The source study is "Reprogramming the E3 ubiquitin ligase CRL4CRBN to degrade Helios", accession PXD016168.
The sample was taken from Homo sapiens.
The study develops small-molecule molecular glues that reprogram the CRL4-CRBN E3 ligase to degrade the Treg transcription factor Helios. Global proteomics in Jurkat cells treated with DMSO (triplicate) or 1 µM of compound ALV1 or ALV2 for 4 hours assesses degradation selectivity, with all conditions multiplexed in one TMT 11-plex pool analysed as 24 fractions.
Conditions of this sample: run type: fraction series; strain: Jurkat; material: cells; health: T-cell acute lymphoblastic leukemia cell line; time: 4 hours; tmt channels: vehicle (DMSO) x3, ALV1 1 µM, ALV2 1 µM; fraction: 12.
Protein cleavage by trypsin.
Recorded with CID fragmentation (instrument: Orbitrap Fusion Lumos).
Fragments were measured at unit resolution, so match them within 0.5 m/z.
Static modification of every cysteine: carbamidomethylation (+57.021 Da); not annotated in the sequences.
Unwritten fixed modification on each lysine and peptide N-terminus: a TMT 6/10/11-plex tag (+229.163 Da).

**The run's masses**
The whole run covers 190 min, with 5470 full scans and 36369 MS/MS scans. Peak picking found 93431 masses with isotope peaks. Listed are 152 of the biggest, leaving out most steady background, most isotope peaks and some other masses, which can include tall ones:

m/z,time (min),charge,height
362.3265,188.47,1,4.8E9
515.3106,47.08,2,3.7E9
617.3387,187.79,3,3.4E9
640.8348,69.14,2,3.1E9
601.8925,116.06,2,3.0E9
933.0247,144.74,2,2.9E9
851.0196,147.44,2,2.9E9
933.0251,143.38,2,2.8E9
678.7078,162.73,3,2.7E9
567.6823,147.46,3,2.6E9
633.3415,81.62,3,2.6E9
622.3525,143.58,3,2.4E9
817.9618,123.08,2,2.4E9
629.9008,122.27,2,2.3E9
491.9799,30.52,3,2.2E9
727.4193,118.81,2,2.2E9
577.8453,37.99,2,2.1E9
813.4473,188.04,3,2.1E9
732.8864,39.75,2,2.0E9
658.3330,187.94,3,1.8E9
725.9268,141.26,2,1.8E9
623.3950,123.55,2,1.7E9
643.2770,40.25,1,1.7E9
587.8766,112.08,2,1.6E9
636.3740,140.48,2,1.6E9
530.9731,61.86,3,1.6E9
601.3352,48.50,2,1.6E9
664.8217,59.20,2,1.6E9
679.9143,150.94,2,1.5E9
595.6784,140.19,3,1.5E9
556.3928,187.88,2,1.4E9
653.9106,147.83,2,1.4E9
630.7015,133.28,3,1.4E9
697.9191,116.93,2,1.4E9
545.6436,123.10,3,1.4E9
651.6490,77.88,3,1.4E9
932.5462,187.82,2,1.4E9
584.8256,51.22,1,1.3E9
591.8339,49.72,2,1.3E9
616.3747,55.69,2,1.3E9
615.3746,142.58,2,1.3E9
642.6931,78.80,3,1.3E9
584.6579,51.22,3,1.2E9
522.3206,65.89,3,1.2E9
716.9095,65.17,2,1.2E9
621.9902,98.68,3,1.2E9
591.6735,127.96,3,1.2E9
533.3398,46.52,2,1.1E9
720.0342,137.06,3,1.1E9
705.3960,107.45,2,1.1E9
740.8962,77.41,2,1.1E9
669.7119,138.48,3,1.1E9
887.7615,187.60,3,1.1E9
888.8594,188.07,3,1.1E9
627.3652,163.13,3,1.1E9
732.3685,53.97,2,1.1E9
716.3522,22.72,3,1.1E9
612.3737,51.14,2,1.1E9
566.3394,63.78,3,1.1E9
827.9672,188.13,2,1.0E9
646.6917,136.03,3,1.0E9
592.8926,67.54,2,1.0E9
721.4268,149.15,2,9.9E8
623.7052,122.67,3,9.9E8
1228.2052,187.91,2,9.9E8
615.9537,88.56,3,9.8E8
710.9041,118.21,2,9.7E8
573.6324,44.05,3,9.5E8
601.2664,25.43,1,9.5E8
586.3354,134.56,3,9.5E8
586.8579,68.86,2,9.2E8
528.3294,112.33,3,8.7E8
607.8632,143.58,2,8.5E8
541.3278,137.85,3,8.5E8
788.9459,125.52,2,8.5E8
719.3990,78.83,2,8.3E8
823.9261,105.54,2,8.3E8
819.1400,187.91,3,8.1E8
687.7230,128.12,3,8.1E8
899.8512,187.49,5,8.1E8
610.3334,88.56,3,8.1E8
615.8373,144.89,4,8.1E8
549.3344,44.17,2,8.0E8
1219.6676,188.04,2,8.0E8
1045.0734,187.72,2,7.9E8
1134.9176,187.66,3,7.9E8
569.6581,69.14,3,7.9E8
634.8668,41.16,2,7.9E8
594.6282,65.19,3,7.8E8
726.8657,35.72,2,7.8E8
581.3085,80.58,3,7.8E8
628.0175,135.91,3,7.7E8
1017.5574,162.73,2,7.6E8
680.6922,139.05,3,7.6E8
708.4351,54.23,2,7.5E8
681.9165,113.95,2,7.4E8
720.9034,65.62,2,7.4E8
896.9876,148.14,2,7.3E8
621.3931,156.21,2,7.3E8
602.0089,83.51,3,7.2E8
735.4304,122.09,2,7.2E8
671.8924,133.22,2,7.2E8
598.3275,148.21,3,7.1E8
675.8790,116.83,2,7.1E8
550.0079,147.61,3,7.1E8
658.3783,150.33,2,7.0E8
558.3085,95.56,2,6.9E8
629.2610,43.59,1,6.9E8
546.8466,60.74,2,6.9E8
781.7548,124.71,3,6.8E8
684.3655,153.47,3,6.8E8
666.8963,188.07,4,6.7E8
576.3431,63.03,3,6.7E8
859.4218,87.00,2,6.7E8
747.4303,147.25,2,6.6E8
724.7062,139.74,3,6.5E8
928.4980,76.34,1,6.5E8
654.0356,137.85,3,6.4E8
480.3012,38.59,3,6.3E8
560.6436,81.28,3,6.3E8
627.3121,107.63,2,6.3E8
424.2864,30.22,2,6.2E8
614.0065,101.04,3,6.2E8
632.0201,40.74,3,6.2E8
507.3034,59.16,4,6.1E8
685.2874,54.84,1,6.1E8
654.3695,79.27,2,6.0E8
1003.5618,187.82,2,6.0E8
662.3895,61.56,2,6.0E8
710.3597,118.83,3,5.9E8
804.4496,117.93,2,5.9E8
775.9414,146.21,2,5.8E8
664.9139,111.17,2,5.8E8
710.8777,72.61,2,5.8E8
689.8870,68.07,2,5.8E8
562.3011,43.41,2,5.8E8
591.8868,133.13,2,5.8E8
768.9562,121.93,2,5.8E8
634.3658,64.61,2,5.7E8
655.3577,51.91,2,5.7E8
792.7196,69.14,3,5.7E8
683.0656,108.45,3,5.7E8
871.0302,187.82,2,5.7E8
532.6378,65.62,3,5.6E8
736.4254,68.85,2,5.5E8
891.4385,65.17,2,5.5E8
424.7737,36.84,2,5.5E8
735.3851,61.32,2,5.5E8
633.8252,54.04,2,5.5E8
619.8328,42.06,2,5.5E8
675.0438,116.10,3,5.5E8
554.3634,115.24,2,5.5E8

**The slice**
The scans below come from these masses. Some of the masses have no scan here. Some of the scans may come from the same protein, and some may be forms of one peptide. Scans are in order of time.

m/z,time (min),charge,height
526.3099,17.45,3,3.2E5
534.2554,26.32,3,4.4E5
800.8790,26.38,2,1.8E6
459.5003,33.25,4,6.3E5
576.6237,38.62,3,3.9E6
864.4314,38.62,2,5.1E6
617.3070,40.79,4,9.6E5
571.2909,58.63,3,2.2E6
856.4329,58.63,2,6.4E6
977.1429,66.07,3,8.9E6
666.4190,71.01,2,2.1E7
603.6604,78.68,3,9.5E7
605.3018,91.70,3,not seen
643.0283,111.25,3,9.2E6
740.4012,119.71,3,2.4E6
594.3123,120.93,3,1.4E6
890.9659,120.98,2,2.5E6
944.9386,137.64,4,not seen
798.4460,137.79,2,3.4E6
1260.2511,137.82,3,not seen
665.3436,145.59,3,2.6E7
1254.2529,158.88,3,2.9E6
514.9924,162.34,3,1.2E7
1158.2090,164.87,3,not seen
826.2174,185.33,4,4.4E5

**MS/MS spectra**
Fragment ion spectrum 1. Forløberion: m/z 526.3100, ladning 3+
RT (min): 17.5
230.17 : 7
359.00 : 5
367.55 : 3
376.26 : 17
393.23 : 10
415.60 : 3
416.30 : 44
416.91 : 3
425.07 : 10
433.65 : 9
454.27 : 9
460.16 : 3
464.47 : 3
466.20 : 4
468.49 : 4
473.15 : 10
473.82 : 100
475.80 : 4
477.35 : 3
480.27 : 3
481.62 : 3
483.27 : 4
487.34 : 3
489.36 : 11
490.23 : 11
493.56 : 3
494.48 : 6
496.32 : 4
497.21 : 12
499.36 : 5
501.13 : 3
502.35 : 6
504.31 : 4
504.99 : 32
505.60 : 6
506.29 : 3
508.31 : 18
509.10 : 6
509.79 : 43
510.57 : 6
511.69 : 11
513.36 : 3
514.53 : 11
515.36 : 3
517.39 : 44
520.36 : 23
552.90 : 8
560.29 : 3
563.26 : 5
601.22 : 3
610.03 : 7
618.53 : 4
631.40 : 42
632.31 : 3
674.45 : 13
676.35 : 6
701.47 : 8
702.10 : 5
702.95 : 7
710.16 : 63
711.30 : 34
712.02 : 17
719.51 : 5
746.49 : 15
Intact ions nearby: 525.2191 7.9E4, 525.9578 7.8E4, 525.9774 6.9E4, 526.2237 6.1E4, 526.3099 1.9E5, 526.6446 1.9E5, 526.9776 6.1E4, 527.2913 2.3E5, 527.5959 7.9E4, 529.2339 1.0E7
Peak labels:
mz,ion
376.26,y1
473.15,y2
631.40,y4
746.49,y5
416.30,b3++
473.82,b4++
520.36,p-H2O+++
632.31,y4 iso1
Best hit: EKDDTGPK
Reliability: 95%
From: RNA-binding motif protein, X-linked 2 (RBMX2, Q9Y388)

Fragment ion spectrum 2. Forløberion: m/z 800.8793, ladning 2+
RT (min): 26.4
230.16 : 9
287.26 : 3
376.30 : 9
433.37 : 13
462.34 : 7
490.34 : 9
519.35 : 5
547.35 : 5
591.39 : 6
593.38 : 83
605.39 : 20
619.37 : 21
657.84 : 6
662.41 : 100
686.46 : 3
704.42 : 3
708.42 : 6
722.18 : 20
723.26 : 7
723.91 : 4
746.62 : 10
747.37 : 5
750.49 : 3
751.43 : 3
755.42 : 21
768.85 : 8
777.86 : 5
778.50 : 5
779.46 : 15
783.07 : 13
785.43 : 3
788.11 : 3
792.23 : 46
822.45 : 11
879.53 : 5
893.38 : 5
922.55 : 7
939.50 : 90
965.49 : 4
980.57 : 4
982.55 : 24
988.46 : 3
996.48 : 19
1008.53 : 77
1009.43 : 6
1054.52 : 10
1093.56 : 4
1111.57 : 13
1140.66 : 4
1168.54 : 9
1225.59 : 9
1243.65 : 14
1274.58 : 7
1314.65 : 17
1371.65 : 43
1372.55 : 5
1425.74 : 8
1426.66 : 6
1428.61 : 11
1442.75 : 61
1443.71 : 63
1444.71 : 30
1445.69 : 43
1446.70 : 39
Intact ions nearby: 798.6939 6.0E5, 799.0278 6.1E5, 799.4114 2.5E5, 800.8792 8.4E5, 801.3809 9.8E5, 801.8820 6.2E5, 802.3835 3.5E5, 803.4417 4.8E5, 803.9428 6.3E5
Peak labels:
mz,ion
376.30,y1
433.37,y2
593.38,y3
779.46,y5
939.50,y6
1054.52,y7
1314.65,y9
657.84,y9++
287.26,b1
547.35,b3
662.41,b4
822.45,b5
879.53,b6
1008.53,b7
1168.54,b8
1225.59,b9
704.42,y4-H2O
922.55,y6-NH3
519.35,a3
980.57,a7
792.23,p-H2O++
1009.43,b7 iso1
Best hit: GPYDCGECGK
Reliability: 99%
From: Zinc finger protein 417 (ZNF417, Q8TAU3) (or a close relative)

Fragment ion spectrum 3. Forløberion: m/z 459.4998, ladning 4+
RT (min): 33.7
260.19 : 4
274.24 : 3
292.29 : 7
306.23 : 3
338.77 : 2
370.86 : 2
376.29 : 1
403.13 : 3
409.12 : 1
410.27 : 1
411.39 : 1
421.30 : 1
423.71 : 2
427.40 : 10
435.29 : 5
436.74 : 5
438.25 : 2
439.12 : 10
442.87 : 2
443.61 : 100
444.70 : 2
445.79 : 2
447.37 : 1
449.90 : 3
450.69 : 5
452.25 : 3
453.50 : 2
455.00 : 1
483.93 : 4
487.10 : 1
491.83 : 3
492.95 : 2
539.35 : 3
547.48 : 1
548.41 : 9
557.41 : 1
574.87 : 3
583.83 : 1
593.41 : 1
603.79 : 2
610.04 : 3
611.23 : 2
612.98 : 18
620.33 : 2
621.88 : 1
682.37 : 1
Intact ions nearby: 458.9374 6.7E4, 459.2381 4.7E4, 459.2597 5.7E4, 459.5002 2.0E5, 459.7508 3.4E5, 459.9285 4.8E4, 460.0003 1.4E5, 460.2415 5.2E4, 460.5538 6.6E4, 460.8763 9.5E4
Peak labels:
mz,ion
427.40,y7++
483.93,y8++
548.41,y9++
612.98,y10++
491.83,b6++
Best hit: M(ox)PHEELPSLQRPR
Reliability: 98%
From: Ras GTPase-activating-like protein IQGAP2 (IQGAP2, Q13576)

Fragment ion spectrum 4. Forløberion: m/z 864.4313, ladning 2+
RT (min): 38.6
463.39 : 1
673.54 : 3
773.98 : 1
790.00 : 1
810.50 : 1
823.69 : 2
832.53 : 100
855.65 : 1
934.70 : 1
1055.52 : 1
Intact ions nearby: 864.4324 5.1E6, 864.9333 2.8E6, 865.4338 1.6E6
Peak labels:
mz,ion
463.39,y2
673.54,y4
1055.52,b6
Best hit: M(ox)QCECTPLSK
Reliability: 90%
From: Histone-lysine N-methyltransferase SETD2 (SETD2, Q9BYW2)

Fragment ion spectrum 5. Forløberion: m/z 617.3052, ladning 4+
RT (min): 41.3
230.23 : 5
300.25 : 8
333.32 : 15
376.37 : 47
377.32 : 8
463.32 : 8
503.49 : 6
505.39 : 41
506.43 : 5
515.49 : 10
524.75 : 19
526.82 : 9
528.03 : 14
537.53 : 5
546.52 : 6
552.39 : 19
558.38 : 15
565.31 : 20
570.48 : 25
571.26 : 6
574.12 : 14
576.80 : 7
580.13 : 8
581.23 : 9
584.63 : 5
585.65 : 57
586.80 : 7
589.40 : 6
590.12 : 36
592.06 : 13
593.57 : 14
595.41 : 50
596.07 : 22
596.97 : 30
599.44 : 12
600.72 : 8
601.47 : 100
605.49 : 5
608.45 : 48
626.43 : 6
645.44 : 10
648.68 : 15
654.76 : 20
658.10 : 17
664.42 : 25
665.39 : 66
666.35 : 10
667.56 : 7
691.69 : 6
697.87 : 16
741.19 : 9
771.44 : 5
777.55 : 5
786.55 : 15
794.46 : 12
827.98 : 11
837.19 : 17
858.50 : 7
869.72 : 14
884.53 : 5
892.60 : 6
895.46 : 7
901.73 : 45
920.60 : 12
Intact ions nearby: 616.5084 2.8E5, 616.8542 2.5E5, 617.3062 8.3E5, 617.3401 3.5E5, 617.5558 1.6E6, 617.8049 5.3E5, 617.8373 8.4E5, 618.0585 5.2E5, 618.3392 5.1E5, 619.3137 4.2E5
Peak labels:
mz,ion
376.37,y1
505.39,y2
665.39,y3
333.32,y3++
794.46,y4
895.46,y5
576.80,y7++
920.60,y13++
584.63,b8++
658.10,b9++
786.55,b11++
524.75,b11+++
837.19,b12++
901.73,b13++
601.47,b13+++
827.98,b12-H2O++
599.44,a3
506.43,y2 iso1
666.35,y3 iso1
Best hit: M(ox)LHTGERPFPCTECEK
Reliability: 99%
From: Zinc finger protein 746 (ZNF746, Q6NUN9)

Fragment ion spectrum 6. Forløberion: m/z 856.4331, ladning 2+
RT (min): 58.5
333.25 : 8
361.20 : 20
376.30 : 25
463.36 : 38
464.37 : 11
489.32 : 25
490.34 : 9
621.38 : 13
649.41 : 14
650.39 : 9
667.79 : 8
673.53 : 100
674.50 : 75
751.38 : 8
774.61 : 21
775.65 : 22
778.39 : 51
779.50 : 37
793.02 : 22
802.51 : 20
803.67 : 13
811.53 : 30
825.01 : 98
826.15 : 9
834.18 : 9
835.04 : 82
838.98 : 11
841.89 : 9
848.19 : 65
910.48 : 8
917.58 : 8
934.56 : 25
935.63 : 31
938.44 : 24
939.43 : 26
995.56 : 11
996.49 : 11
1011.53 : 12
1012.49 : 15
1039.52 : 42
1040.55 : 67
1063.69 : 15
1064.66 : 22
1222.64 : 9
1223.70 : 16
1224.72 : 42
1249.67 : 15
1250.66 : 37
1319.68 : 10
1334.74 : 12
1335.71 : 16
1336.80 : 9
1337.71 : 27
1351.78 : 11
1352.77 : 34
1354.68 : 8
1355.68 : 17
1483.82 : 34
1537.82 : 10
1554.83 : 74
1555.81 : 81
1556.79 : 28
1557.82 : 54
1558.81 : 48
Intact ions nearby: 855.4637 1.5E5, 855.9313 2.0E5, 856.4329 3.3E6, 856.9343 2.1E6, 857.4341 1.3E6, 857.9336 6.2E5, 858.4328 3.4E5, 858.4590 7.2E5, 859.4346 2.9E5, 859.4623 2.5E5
Compared with scan 4, this peptide measures about 16.00 Da lighter. Recurring here: that scan's y2 and y4. Moved by the same mass: that scan's b6 to 1039.52.
Peak labels:
mz,ion
376.30,y1
463.36,y2
673.53,y4
774.61,y5
934.56,y6
1063.69,y7
1223.70,y8
1351.78,y9
361.20,b1
489.32,b2
649.41,b3
778.39,b4
938.44,b5
1039.52,b6
1249.67,b8
917.58,y6-NH3
1334.74,y9-NH3
1319.68,b9-NH3
333.25,a1
621.38,a3
910.48,a5
464.37,y2 iso1
490.34,b2 iso1
Best hit: MQCECTPLSK
Reliability: 99%
From: Histone-lysine N-methyltransferase SETD2 (SETD2, Q9BYW2)

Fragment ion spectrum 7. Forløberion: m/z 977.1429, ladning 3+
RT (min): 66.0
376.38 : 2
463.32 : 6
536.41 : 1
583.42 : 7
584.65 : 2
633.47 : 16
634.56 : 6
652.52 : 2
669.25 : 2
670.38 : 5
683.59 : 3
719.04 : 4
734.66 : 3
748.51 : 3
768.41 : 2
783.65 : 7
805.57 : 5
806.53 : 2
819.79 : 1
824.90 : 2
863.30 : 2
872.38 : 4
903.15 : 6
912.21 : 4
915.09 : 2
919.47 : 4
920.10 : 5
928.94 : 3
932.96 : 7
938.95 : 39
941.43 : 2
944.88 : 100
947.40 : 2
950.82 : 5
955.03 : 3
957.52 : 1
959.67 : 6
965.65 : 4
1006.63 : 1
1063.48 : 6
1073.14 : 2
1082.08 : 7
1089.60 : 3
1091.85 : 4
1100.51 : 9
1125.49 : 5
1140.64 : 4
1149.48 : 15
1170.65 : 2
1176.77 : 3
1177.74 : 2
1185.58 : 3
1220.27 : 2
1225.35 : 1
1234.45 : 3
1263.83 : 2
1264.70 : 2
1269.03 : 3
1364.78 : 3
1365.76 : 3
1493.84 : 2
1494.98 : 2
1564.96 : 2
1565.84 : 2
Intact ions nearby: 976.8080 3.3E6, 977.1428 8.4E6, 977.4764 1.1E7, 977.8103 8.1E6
Peak labels:
mz,ion
463.32,y2
633.47,y4
748.51,y5
805.57,y6
919.47,y7
1089.60,y9
1176.77,y10
1364.78,y12
1493.84,y13
1564.96,y14
768.41,b4
1365.76,b10
719.04,b11++
1091.85,b19++
1149.48,b20++
583.42,b3-H2O
670.38,b4-H3PO4
734.66,b12-H3PO4++
1100.51,b20-H3PO4++
944.88,p-H3PO4+++
806.53,y6 iso1
1177.74,y10 iso1
1494.98,y13 iso1
Best hit: RQSS(ph)PSCGPVAETSSIGNGDGISK
Reliability: 55%
Other possibilities: RQS(ph)SPSCGPVAETSSIGNGDGISK [30%]; RQSSPS(ph)CGPVAETSSIGNGDGISK [10%]
From: Mitogen-activated protein kinase kinase kinase kinase 5 (MAP4K5, Q9Y4K4)

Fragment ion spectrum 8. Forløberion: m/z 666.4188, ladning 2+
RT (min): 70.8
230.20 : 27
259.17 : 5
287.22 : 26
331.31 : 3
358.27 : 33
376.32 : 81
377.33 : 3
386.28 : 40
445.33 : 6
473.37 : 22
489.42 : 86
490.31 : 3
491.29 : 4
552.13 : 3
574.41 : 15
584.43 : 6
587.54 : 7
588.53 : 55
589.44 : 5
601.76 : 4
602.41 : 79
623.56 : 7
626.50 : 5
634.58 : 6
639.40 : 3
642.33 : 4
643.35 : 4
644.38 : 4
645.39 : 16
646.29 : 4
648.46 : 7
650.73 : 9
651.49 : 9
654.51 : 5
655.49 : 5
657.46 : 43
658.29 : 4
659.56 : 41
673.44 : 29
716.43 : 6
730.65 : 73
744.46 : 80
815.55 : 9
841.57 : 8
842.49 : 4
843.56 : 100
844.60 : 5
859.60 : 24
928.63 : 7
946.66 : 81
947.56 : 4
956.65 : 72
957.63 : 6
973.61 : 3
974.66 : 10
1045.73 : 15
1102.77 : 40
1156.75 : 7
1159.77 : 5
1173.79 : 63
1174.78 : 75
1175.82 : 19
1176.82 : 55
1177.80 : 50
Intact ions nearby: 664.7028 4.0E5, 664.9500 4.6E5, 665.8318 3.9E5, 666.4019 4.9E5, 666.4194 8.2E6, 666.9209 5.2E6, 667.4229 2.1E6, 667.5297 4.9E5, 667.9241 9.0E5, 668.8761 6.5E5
Peak labels:
mz,ion
376.32,y1
489.42,y2
588.53,y3
659.56,y4
730.65,y5
859.60,y6
946.66,y7
1045.73,y8
287.22,b1
386.28,b2
473.37,b3
602.41,b4
673.44,b5
744.46,b6
843.56,b7
956.65,b8
841.57,y6-H2O
584.43,b4-H2O
655.49,b5-H2O
259.17,a1
445.33,a3
574.41,a4
645.39,a5
815.55,a7
358.27,a2 or y1-H2O
657.46,p-H2O++
377.33,y1 iso1
490.31,y2 iso1
589.44,y3 iso1
844.60,b7 iso1
947.56,y7 iso1
957.63,b8 iso1
Best hit: GVSEAAVLK
Reliability: 99%
From: SR-related and CTD-associated factor 4 (SCAF4, O95104)

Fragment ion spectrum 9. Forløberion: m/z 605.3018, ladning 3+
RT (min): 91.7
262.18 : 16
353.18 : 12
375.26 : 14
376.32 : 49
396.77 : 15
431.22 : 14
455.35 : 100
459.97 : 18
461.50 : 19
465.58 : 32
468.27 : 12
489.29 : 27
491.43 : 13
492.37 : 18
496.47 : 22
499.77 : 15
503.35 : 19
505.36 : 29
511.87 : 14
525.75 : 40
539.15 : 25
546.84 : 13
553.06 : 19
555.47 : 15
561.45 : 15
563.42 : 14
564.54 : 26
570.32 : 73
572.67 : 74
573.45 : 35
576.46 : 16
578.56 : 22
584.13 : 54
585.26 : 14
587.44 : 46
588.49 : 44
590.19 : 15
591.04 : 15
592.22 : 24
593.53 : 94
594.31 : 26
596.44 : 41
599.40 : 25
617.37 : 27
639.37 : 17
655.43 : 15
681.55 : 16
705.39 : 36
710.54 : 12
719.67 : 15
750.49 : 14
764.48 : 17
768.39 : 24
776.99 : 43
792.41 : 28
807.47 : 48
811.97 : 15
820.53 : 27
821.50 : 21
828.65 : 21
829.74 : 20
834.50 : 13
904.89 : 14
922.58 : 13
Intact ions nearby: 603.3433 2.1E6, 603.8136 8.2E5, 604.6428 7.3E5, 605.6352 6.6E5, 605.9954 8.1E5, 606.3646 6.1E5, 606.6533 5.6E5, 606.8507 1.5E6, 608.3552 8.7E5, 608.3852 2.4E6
Peak labels:
mz,ion
262.18,y2
375.26,y3
489.29,y4
617.37,y5
764.48,y6
468.27,y8++
511.87,y9++
555.47,y10++
592.22,b3
705.39,b4
792.41,b5
525.75,b8++
776.99,b12++
820.53,b13++
Best hit: ACMLSSNGFQNISR
Reliability: 99%
From: Histone-lysine N-methyltransferase SETD2 (SETD2, Q9BYW2)

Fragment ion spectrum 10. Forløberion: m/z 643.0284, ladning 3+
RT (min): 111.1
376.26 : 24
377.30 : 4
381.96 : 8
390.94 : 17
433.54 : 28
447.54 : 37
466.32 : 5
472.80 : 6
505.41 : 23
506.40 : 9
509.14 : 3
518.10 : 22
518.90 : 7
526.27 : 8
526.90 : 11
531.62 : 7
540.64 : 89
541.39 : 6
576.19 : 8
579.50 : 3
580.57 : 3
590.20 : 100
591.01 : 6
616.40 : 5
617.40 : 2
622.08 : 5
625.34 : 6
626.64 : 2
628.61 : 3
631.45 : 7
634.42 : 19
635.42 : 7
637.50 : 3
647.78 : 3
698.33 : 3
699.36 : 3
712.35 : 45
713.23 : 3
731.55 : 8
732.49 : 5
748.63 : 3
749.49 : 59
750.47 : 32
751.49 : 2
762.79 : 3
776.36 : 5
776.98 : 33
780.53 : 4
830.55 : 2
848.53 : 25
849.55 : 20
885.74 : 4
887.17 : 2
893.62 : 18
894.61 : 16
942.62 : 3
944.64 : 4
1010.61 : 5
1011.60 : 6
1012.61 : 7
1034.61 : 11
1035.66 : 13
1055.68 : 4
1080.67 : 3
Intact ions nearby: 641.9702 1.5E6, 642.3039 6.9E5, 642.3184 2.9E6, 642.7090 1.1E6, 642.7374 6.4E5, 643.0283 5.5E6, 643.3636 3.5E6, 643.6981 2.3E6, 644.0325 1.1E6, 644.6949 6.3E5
Peak labels:
mz,ion
376.26,y1
505.41,y2
634.42,y3
749.49,y4
848.53,y5
1034.61,y6
518.10,y6++
466.32,b2
579.50,b3
780.53,b6
390.94,b6++
893.62,b7
447.54,b7++
540.64,b8++
590.20,b9++
712.35,b11++
616.40,y3-H2O
830.55,y5-H2O
381.96,b6-H2O++
377.30,y1 iso1
506.40,y2 iso1
635.42,y3 iso1
750.47,y4 iso1
Best hit: VHLGSGIWVDEEK
Reliability: 99%
From: BEN domain-containing protein 5 (BEND5, Q7L4P6)

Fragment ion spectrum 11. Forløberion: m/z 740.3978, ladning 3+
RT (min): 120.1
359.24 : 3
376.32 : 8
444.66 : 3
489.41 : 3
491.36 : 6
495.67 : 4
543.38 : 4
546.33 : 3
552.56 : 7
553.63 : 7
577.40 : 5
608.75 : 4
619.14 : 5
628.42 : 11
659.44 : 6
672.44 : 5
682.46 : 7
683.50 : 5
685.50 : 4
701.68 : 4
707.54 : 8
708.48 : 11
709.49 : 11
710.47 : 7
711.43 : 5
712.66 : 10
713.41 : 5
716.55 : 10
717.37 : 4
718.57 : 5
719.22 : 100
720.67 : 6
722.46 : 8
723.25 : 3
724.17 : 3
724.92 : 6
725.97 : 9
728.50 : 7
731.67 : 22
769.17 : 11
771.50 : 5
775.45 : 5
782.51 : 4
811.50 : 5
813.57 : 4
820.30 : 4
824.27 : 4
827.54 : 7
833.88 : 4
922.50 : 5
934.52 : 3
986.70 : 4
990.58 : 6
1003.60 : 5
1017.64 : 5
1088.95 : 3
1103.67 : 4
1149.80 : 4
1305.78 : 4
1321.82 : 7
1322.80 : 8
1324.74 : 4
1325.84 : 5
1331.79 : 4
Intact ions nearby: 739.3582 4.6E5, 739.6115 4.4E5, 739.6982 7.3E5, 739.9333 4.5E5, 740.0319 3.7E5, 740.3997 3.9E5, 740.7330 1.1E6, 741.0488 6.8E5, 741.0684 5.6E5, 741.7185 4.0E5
Peak labels:
mz,ion
376.32,y1
491.36,y2
628.42,y3
775.45,y4
1003.60,y6
359.24,b1
659.44,b4
827.54,b6
990.58,b7
1103.67,b8
1331.79,b10
Best hit: ETQAPAYLIDLM(ox)HDK
Reliability: 90%
From: Kinesin-associated protein 3 (KIFAP3, Q92845)

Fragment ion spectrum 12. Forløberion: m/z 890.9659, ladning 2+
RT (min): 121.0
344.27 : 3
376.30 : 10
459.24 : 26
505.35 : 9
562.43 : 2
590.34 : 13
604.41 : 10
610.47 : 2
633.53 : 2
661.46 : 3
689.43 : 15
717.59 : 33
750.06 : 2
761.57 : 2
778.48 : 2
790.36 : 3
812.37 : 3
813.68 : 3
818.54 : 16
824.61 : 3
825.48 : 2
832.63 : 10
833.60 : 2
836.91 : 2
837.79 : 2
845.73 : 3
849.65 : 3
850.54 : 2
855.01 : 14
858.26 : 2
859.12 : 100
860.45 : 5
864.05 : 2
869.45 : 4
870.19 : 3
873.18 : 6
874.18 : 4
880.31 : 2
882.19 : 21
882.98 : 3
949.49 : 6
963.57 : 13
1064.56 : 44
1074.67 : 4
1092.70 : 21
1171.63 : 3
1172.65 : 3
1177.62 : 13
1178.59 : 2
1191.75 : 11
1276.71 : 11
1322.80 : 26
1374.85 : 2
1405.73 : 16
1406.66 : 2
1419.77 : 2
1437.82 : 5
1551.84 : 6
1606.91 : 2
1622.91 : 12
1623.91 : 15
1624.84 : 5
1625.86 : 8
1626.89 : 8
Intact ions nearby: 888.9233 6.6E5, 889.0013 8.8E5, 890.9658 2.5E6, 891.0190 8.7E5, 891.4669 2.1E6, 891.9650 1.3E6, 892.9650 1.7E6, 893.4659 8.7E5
Peak labels:
mz,ion
376.30,y1
505.35,y2
604.41,y3
717.59,y4
832.63,y5
963.57,y6
1092.70,y7
1191.75,y8
1322.80,y9
1437.82,y10
344.27,b1
459.24,b2
590.34,b3
689.43,b4
818.54,b5
949.49,b6
1064.56,b7
1177.62,b8
1276.71,b9
1405.73,b10
1074.67,y7-H2O
1419.77,y10-H2O
562.43,a3
661.46,a4
882.19,p-H2O++
833.60,y5 iso1
1178.59,b8 iso1
1406.66,b10 iso1
Best hit: NDMVEMDIVEK
Reliability: 99%
From: Kinesin-associated protein 3 (KIFAP3, Q92845)

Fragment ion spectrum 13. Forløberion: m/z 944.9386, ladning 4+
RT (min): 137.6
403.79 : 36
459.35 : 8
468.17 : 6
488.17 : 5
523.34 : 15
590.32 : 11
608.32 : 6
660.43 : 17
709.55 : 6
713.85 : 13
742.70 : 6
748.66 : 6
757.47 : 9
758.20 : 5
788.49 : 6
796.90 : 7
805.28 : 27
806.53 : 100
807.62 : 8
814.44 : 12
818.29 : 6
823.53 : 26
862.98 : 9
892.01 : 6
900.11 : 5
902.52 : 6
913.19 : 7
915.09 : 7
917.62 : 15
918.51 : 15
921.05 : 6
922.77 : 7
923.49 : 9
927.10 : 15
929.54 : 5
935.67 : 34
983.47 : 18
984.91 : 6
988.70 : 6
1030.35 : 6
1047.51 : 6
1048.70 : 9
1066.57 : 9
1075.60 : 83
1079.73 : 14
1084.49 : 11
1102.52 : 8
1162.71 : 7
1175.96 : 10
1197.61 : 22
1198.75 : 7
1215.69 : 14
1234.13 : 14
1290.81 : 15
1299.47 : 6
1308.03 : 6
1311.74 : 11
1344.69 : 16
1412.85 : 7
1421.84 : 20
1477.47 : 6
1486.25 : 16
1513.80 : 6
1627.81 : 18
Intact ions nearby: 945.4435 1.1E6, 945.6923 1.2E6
Peak labels:
mz,ion
523.34,y2
709.55,y4
806.53,y5
403.79,y5++
935.67,y6
1048.70,y7
1162.71,y8
927.10,y14++
1075.60,y17++
1175.96,y19++
1290.81,y21++
660.43,b4
823.53,b5
983.47,b6
1084.49,b7
1197.61,b8
1311.74,b9
1513.80,b11
757.47,b11++
1627.81,b12
814.44,b12++
862.98,b13++
1421.84,b23++
1486.25,b24++
788.49,y5-H2O
917.62,y6-H2O
1344.69,y10-H2O
1412.85,b23-H2O++
1066.57,b7-H2O or y17-H2O++
807.62,y5 iso1
1198.75,b8 iso1
Best hit: DSDIYCTLNDSNPSLCNSEAENIEPSVM(ox)K
Reliability: 99%
From: Histone-lysine N-methyltransferase SETD2 (SETD2, Q9BYW2)

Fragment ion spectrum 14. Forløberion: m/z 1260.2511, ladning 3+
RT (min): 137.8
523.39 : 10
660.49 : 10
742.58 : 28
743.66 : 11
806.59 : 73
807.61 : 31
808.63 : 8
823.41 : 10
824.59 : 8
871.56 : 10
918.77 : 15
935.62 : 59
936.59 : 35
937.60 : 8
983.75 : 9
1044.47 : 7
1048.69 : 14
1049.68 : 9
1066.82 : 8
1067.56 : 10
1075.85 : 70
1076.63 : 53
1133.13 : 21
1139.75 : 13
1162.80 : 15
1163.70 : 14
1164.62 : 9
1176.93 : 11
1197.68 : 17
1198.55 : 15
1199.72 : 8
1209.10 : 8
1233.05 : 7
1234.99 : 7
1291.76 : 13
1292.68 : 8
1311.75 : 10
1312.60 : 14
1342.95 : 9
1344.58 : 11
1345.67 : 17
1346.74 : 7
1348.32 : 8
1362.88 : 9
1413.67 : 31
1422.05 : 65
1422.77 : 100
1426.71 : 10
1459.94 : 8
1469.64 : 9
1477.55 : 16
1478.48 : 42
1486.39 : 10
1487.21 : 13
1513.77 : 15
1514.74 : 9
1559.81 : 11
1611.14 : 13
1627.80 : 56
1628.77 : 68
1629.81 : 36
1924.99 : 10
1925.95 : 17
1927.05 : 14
Peak labels:
mz,ion
523.39,y2
806.59,y5
935.62,y6
1048.69,y7
1162.80,y8
1291.76,y9
1362.88,y10
983.75,y15++
1075.85,y17++
1133.13,y18++
1176.93,y19++
1478.48,y24++
1559.81,y25++
660.49,b4
823.41,b5
1197.68,b8
1311.75,b9
1426.71,b10
1513.77,b11
1628.77,b12
1925.95,b15
1422.05,b23++
1066.82,y17-H2O++
1234.99,b20-H2O++
807.61,y5 iso1
936.59,y6 iso1
1049.68,y7 iso1
1198.55,b8 iso1
1292.68,y9 iso1
1514.74,b11 iso1
1629.81,b12 iso1
1927.05,b15 iso1
Best hit: DSDIYCTLNDSN(deam)PSLCNSEAENIEPSVM(ox)K isolated at M+1
Reliability: 35%
Other possibilities: DSDIYCTLNDSNPSLCNSEAENIEPSVM(ox)K isolated at M+2 [30%]; DSDIYCTLNDSNPSLCN(deam)SEAENIEPSVM(ox)K isolated at M+1 [15%]; DSDIYCTLN(deam)DSNPSLCNSEAENIEPSVM(ox)K isolated at M+1 [5%]; other [15%]
From: Histone-lysine N-methyltransferase SETD2 (SETD2, Q9BYW2)

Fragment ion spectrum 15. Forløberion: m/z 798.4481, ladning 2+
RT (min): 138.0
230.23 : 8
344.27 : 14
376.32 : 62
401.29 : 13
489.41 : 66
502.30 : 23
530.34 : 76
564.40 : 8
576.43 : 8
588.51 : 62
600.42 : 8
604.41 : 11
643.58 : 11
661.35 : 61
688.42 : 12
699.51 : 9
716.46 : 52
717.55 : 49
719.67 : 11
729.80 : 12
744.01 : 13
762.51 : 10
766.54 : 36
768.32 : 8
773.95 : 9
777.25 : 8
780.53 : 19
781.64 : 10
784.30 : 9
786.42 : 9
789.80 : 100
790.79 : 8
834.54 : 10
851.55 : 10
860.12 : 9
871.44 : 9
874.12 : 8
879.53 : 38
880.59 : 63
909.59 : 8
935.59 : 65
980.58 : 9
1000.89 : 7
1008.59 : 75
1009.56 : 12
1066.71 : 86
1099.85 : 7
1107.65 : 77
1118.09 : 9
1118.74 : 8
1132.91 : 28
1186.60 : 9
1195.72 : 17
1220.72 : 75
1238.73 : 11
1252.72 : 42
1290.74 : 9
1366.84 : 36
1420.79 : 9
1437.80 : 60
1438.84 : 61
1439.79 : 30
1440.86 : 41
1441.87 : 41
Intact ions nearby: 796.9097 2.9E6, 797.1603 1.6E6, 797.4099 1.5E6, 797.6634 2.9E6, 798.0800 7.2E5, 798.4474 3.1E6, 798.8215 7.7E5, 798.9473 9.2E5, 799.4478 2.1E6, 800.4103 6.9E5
Peak labels:
mz,ion
376.32,y1
489.41,y2
588.51,y3
717.55,y4
880.59,y5
1066.71,y6
1195.72,y7
1252.72,y8
344.27,b1
401.29,b2
530.34,b3
716.46,b4
879.53,b5
1008.59,b6
1107.65,b7
1220.72,b8
699.51,y4-H2O
502.30,a3
688.42,a4
851.55,a5
980.58,a6
789.80,p-H2O++
1009.56,b6 iso1
Best hit: NGEWYEVLK
Reliability: 99%
From: HEAT repeat-containing protein 1 (HEATR1, Q9H583)

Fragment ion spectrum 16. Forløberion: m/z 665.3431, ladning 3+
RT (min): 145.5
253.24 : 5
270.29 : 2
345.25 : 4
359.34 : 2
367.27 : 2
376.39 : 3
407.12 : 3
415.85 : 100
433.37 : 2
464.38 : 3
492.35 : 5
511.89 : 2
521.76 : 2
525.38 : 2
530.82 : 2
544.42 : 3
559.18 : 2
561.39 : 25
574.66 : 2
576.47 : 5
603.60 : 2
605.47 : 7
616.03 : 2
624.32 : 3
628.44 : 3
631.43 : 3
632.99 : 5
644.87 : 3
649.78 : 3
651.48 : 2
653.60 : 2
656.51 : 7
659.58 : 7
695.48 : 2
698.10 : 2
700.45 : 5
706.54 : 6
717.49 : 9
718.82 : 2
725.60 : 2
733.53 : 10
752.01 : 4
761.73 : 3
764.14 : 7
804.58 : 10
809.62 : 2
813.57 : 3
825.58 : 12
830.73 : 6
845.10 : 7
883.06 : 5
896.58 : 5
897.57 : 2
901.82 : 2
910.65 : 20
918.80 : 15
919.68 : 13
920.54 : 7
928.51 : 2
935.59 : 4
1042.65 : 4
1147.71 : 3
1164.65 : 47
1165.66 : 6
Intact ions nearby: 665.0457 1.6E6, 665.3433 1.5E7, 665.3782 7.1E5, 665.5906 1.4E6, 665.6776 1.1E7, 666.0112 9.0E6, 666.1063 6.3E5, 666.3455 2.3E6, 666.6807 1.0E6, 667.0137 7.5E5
Peak labels:
mz,ion
561.39,y5
717.49,y6
415.85,y7++
631.43,y11++
695.48,y12++
752.01,y13++
825.58,y14++
345.25,b1
492.35,b2
605.47,b3
733.53,b4
804.58,b5
935.59,b6
525.38,b7++
1164.65,b8
809.62,b12++
845.10,b13++
910.65,b14++
700.45,y6-NH3
813.57,y7-NH3
1042.65,y9-NH3
1165.66,b8 iso1
Best hit: DFLQAMNDIRPSAMR
Reliability: 99%
From: ATPase family gene 2 protein homolog A (AFG2A, Q8NB90)

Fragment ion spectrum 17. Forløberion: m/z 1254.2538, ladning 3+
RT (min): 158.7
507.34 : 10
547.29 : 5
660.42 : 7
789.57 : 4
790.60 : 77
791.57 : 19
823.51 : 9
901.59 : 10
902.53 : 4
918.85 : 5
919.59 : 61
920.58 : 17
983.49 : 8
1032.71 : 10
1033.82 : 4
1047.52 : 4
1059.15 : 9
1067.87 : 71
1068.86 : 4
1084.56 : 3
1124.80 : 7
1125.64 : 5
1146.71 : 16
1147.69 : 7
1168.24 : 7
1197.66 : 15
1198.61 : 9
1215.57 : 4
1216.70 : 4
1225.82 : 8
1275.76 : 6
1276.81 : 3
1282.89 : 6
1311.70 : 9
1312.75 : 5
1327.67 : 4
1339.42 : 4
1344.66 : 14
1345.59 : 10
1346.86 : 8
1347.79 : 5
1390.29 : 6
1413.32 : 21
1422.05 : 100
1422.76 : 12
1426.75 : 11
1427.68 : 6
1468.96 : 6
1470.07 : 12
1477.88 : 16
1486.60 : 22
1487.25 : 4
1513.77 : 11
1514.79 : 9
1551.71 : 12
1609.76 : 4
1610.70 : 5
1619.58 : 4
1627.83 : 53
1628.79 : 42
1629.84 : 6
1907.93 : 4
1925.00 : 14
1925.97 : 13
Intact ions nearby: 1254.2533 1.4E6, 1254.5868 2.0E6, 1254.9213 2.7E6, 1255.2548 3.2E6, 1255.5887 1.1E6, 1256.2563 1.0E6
Compared with scan 13, this peptide measures about 15.99 Da lighter. Shared peaks include scan 13's b5, b6, b7, b8, b9, b11, b23++ and b24++. Moved by the same mass: scan 13's y2 to 507.34, y5 to 790.60, y6 to 919.59, y7 to 1032.71, y8 to 1146.71.
Peak labels:
mz,ion
507.34,y2
790.60,y5
919.59,y6
1032.71,y7
1146.71,y8
1275.76,y9
1346.86,y10
1067.87,y17++
1124.80,y18++
1168.24,y19++
1225.82,y20++
1282.89,y21++
1339.42,y22++
1470.07,y24++
547.29,b3
660.42,b4
823.51,b5
983.49,b6
1084.56,b7
1197.66,b8
1311.70,b9
1426.75,b10
1513.77,b11
1925.00,b15
1422.05,b23++
1486.60,b24++
901.59,y6-H2O
1216.70,y20-H2O++
1609.76,b12-H2O
1610.70,b12-NH3
1907.93,b15-NH3
1627.83,b12 or b27++
791.57,y5 iso1
902.53,y6-H2O iso1
920.58,y6 iso1
1033.82,y7 iso1
1147.69,y8 iso1
1198.61,b8 iso1
1276.81,y9 iso1
1312.75,b9 iso1
1347.79,y10 iso1
1427.68,b10 iso1
1514.79,b11 iso1
1925.97,b15 iso1
Best hit: DSDIYCTLNDSNPSLCNSEAENIEPSVMK
Reliability: 99%
From: Histone-lysine N-methyltransferase SETD2 (SETD2, Q9BYW2)

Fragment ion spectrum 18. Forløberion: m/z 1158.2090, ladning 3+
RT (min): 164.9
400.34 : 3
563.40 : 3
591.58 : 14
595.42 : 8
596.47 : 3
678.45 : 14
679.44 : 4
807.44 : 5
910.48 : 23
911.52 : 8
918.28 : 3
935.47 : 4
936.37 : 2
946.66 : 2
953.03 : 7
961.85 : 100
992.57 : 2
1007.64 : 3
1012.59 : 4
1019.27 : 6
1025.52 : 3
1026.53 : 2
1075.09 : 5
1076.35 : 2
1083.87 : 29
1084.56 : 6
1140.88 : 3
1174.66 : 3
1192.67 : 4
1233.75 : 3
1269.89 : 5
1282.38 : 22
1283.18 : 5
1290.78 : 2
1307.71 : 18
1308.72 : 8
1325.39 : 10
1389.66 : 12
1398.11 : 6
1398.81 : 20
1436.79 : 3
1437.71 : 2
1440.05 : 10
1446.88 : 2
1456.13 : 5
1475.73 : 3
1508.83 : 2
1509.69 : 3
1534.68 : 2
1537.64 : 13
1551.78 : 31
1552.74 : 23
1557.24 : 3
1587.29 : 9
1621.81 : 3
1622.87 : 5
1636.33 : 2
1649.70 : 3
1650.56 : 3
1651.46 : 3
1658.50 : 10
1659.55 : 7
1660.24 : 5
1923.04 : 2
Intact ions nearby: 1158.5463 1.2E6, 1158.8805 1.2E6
Peak labels:
mz,ion
595.42,y4
910.48,y6
1025.52,y7
591.58,y8++
961.85,y15++
1083.87,y17++
1269.89,y21++
1398.11,y23++
1537.64,y25++
400.34,b2
563.40,b3
678.45,b4
807.44,b5
935.47,b6
992.57,b7
1192.67,b9
1307.71,b10
1436.79,b11
1551.78,b12
1282.38,b21++
1440.05,b23++
1325.39,y22-NH3++
1446.88,y24-H2O++
1174.66,b9-H2O
1534.68,b12-NH3
596.47,y4 iso1
679.44,b4 iso1
911.52,y6 iso1
936.37,b6 iso1
1026.53,y7 iso1
1308.72,b10 iso1
1437.71,b11 iso1
1552.74,b12 iso1
Best hit: AVYDEQGTVDEDSPVLTQDRDWEAYWR
Reliability: 99%
From: DnaJ homolog subfamily C member 9 (DNAJC9, Q8WXX5)

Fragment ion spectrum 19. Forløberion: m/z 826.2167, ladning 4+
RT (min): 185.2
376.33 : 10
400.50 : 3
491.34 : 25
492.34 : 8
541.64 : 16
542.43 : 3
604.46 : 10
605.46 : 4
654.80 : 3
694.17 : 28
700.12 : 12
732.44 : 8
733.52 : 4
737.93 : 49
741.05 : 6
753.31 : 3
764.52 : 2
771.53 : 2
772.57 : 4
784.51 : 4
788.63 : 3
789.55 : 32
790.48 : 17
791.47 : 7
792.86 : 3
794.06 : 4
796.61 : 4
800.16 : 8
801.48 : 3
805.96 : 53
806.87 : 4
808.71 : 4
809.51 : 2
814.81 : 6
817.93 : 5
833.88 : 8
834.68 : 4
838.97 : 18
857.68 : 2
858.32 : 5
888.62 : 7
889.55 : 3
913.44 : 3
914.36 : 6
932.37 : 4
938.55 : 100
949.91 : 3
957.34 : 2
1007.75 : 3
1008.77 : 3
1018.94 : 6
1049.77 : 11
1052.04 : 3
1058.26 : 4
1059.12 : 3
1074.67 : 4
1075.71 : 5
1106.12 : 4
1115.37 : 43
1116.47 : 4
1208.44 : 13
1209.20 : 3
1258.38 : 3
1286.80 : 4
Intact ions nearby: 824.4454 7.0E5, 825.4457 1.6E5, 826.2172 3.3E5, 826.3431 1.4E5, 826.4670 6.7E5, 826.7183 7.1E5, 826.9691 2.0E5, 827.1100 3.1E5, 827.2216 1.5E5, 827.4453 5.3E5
Peak labels:
mz,ion
376.33,y1
491.34,y2
604.46,y3
732.44,y4
789.55,y5
888.62,y6
1074.67,y7
541.64,b6++
1007.75,b15++
1058.26,b16++
771.53,y5-H2O
938.55,y15-H2O++
492.34,y2 iso1
605.46,y3 iso1
733.52,y4 iso1
790.48,y5 iso1
889.55,y6 iso1
Best hit: GLPQVKPETASVCSTTLWVGQLDK
Reliability: 99%
From: SR-related and CTD-associated factor 4 (SCAF4, O95104)

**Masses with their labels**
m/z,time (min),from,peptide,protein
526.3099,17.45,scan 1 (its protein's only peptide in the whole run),EKDDTGPK,RBMX2 (rests on one peptide)
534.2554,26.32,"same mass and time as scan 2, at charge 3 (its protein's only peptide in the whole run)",GPYDCGECGK,ZNF417 (or a close relative) (rests on one peptide)
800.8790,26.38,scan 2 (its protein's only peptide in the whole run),GPYDCGECGK,ZNF417 (or a close relative) (rests on one peptide)
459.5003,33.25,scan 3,M(ox)PHEELPSLQRPR,IQGAP2
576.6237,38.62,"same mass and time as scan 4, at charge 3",M(ox)QCECTPLSK,SETD2
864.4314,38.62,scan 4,M(ox)QCECTPLSK,SETD2
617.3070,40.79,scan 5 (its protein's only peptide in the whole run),M(ox)LHTGERPFPCTECEK,ZNF746 (rests on one peptide)
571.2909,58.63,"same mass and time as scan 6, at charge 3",MQCECTPLSK,SETD2
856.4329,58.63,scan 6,MQCECTPLSK,SETD2
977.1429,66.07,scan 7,RQSS(ph)PSCGPVAETSSIGNGDGISK (site uncertain),MAP4K5
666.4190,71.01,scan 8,GVSEAAVLK,SCAF4
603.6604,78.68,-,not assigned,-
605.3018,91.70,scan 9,ACMLSSNGFQNISR,SETD2
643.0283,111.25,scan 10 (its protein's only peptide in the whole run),VHLGSGIWVDEEK,BEND5 (rests on one peptide)
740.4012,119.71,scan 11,ETQAPAYLIDLM(ox)HDK,KIFAP3
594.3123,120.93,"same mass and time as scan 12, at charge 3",NDMVEMDIVEK,KIFAP3
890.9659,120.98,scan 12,NDMVEMDIVEK,KIFAP3
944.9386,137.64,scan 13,DSDIYCTLNDSNPSLCNSEAENIEPSVM(ox)K,SETD2
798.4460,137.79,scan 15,NGEWYEVLK,HEATR1
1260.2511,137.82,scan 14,DSDIYCTLNDSN(deam)PSLCNSEAENIEPSVM(ox)K isolated at M+1 (uncertain),SETD2
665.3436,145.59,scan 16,DFLQAMNDIRPSAMR,AFG2A
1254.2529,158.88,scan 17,DSDIYCTLNDSNPSLCNSEAENIEPSVMK,SETD2
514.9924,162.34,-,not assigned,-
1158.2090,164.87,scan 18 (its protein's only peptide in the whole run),AVYDEQGTVDEDSPVLTQDRDWEAYWR,DNAJC9 (rests on one peptide)
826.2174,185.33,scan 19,GLPQVKPETASVCSTTLWVGQLDK,SCAF4

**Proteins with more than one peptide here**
- Scans 4, 6, 9, 13, 14 and 17: 3 peptides of Histone-lysine N-methyltransferase SETD2 (SETD2, Q9BYW2). These scans cover residues 713-726, 790-818 and 1497-1506 of its 2564 residues.
- Scans 8 and 19: 2 peptides of SR-related and CTD-associated factor 4 (SCAF4, O95104). These scans cover residues 494-517 and 1112-1120 of its 1147 residues.
- Scans 11 and 12: 2 peptides of Kinesin-associated protein 3 (KIFAP3, Q92845). These scans cover residues 338-348 and 631-645 of its 792 residues.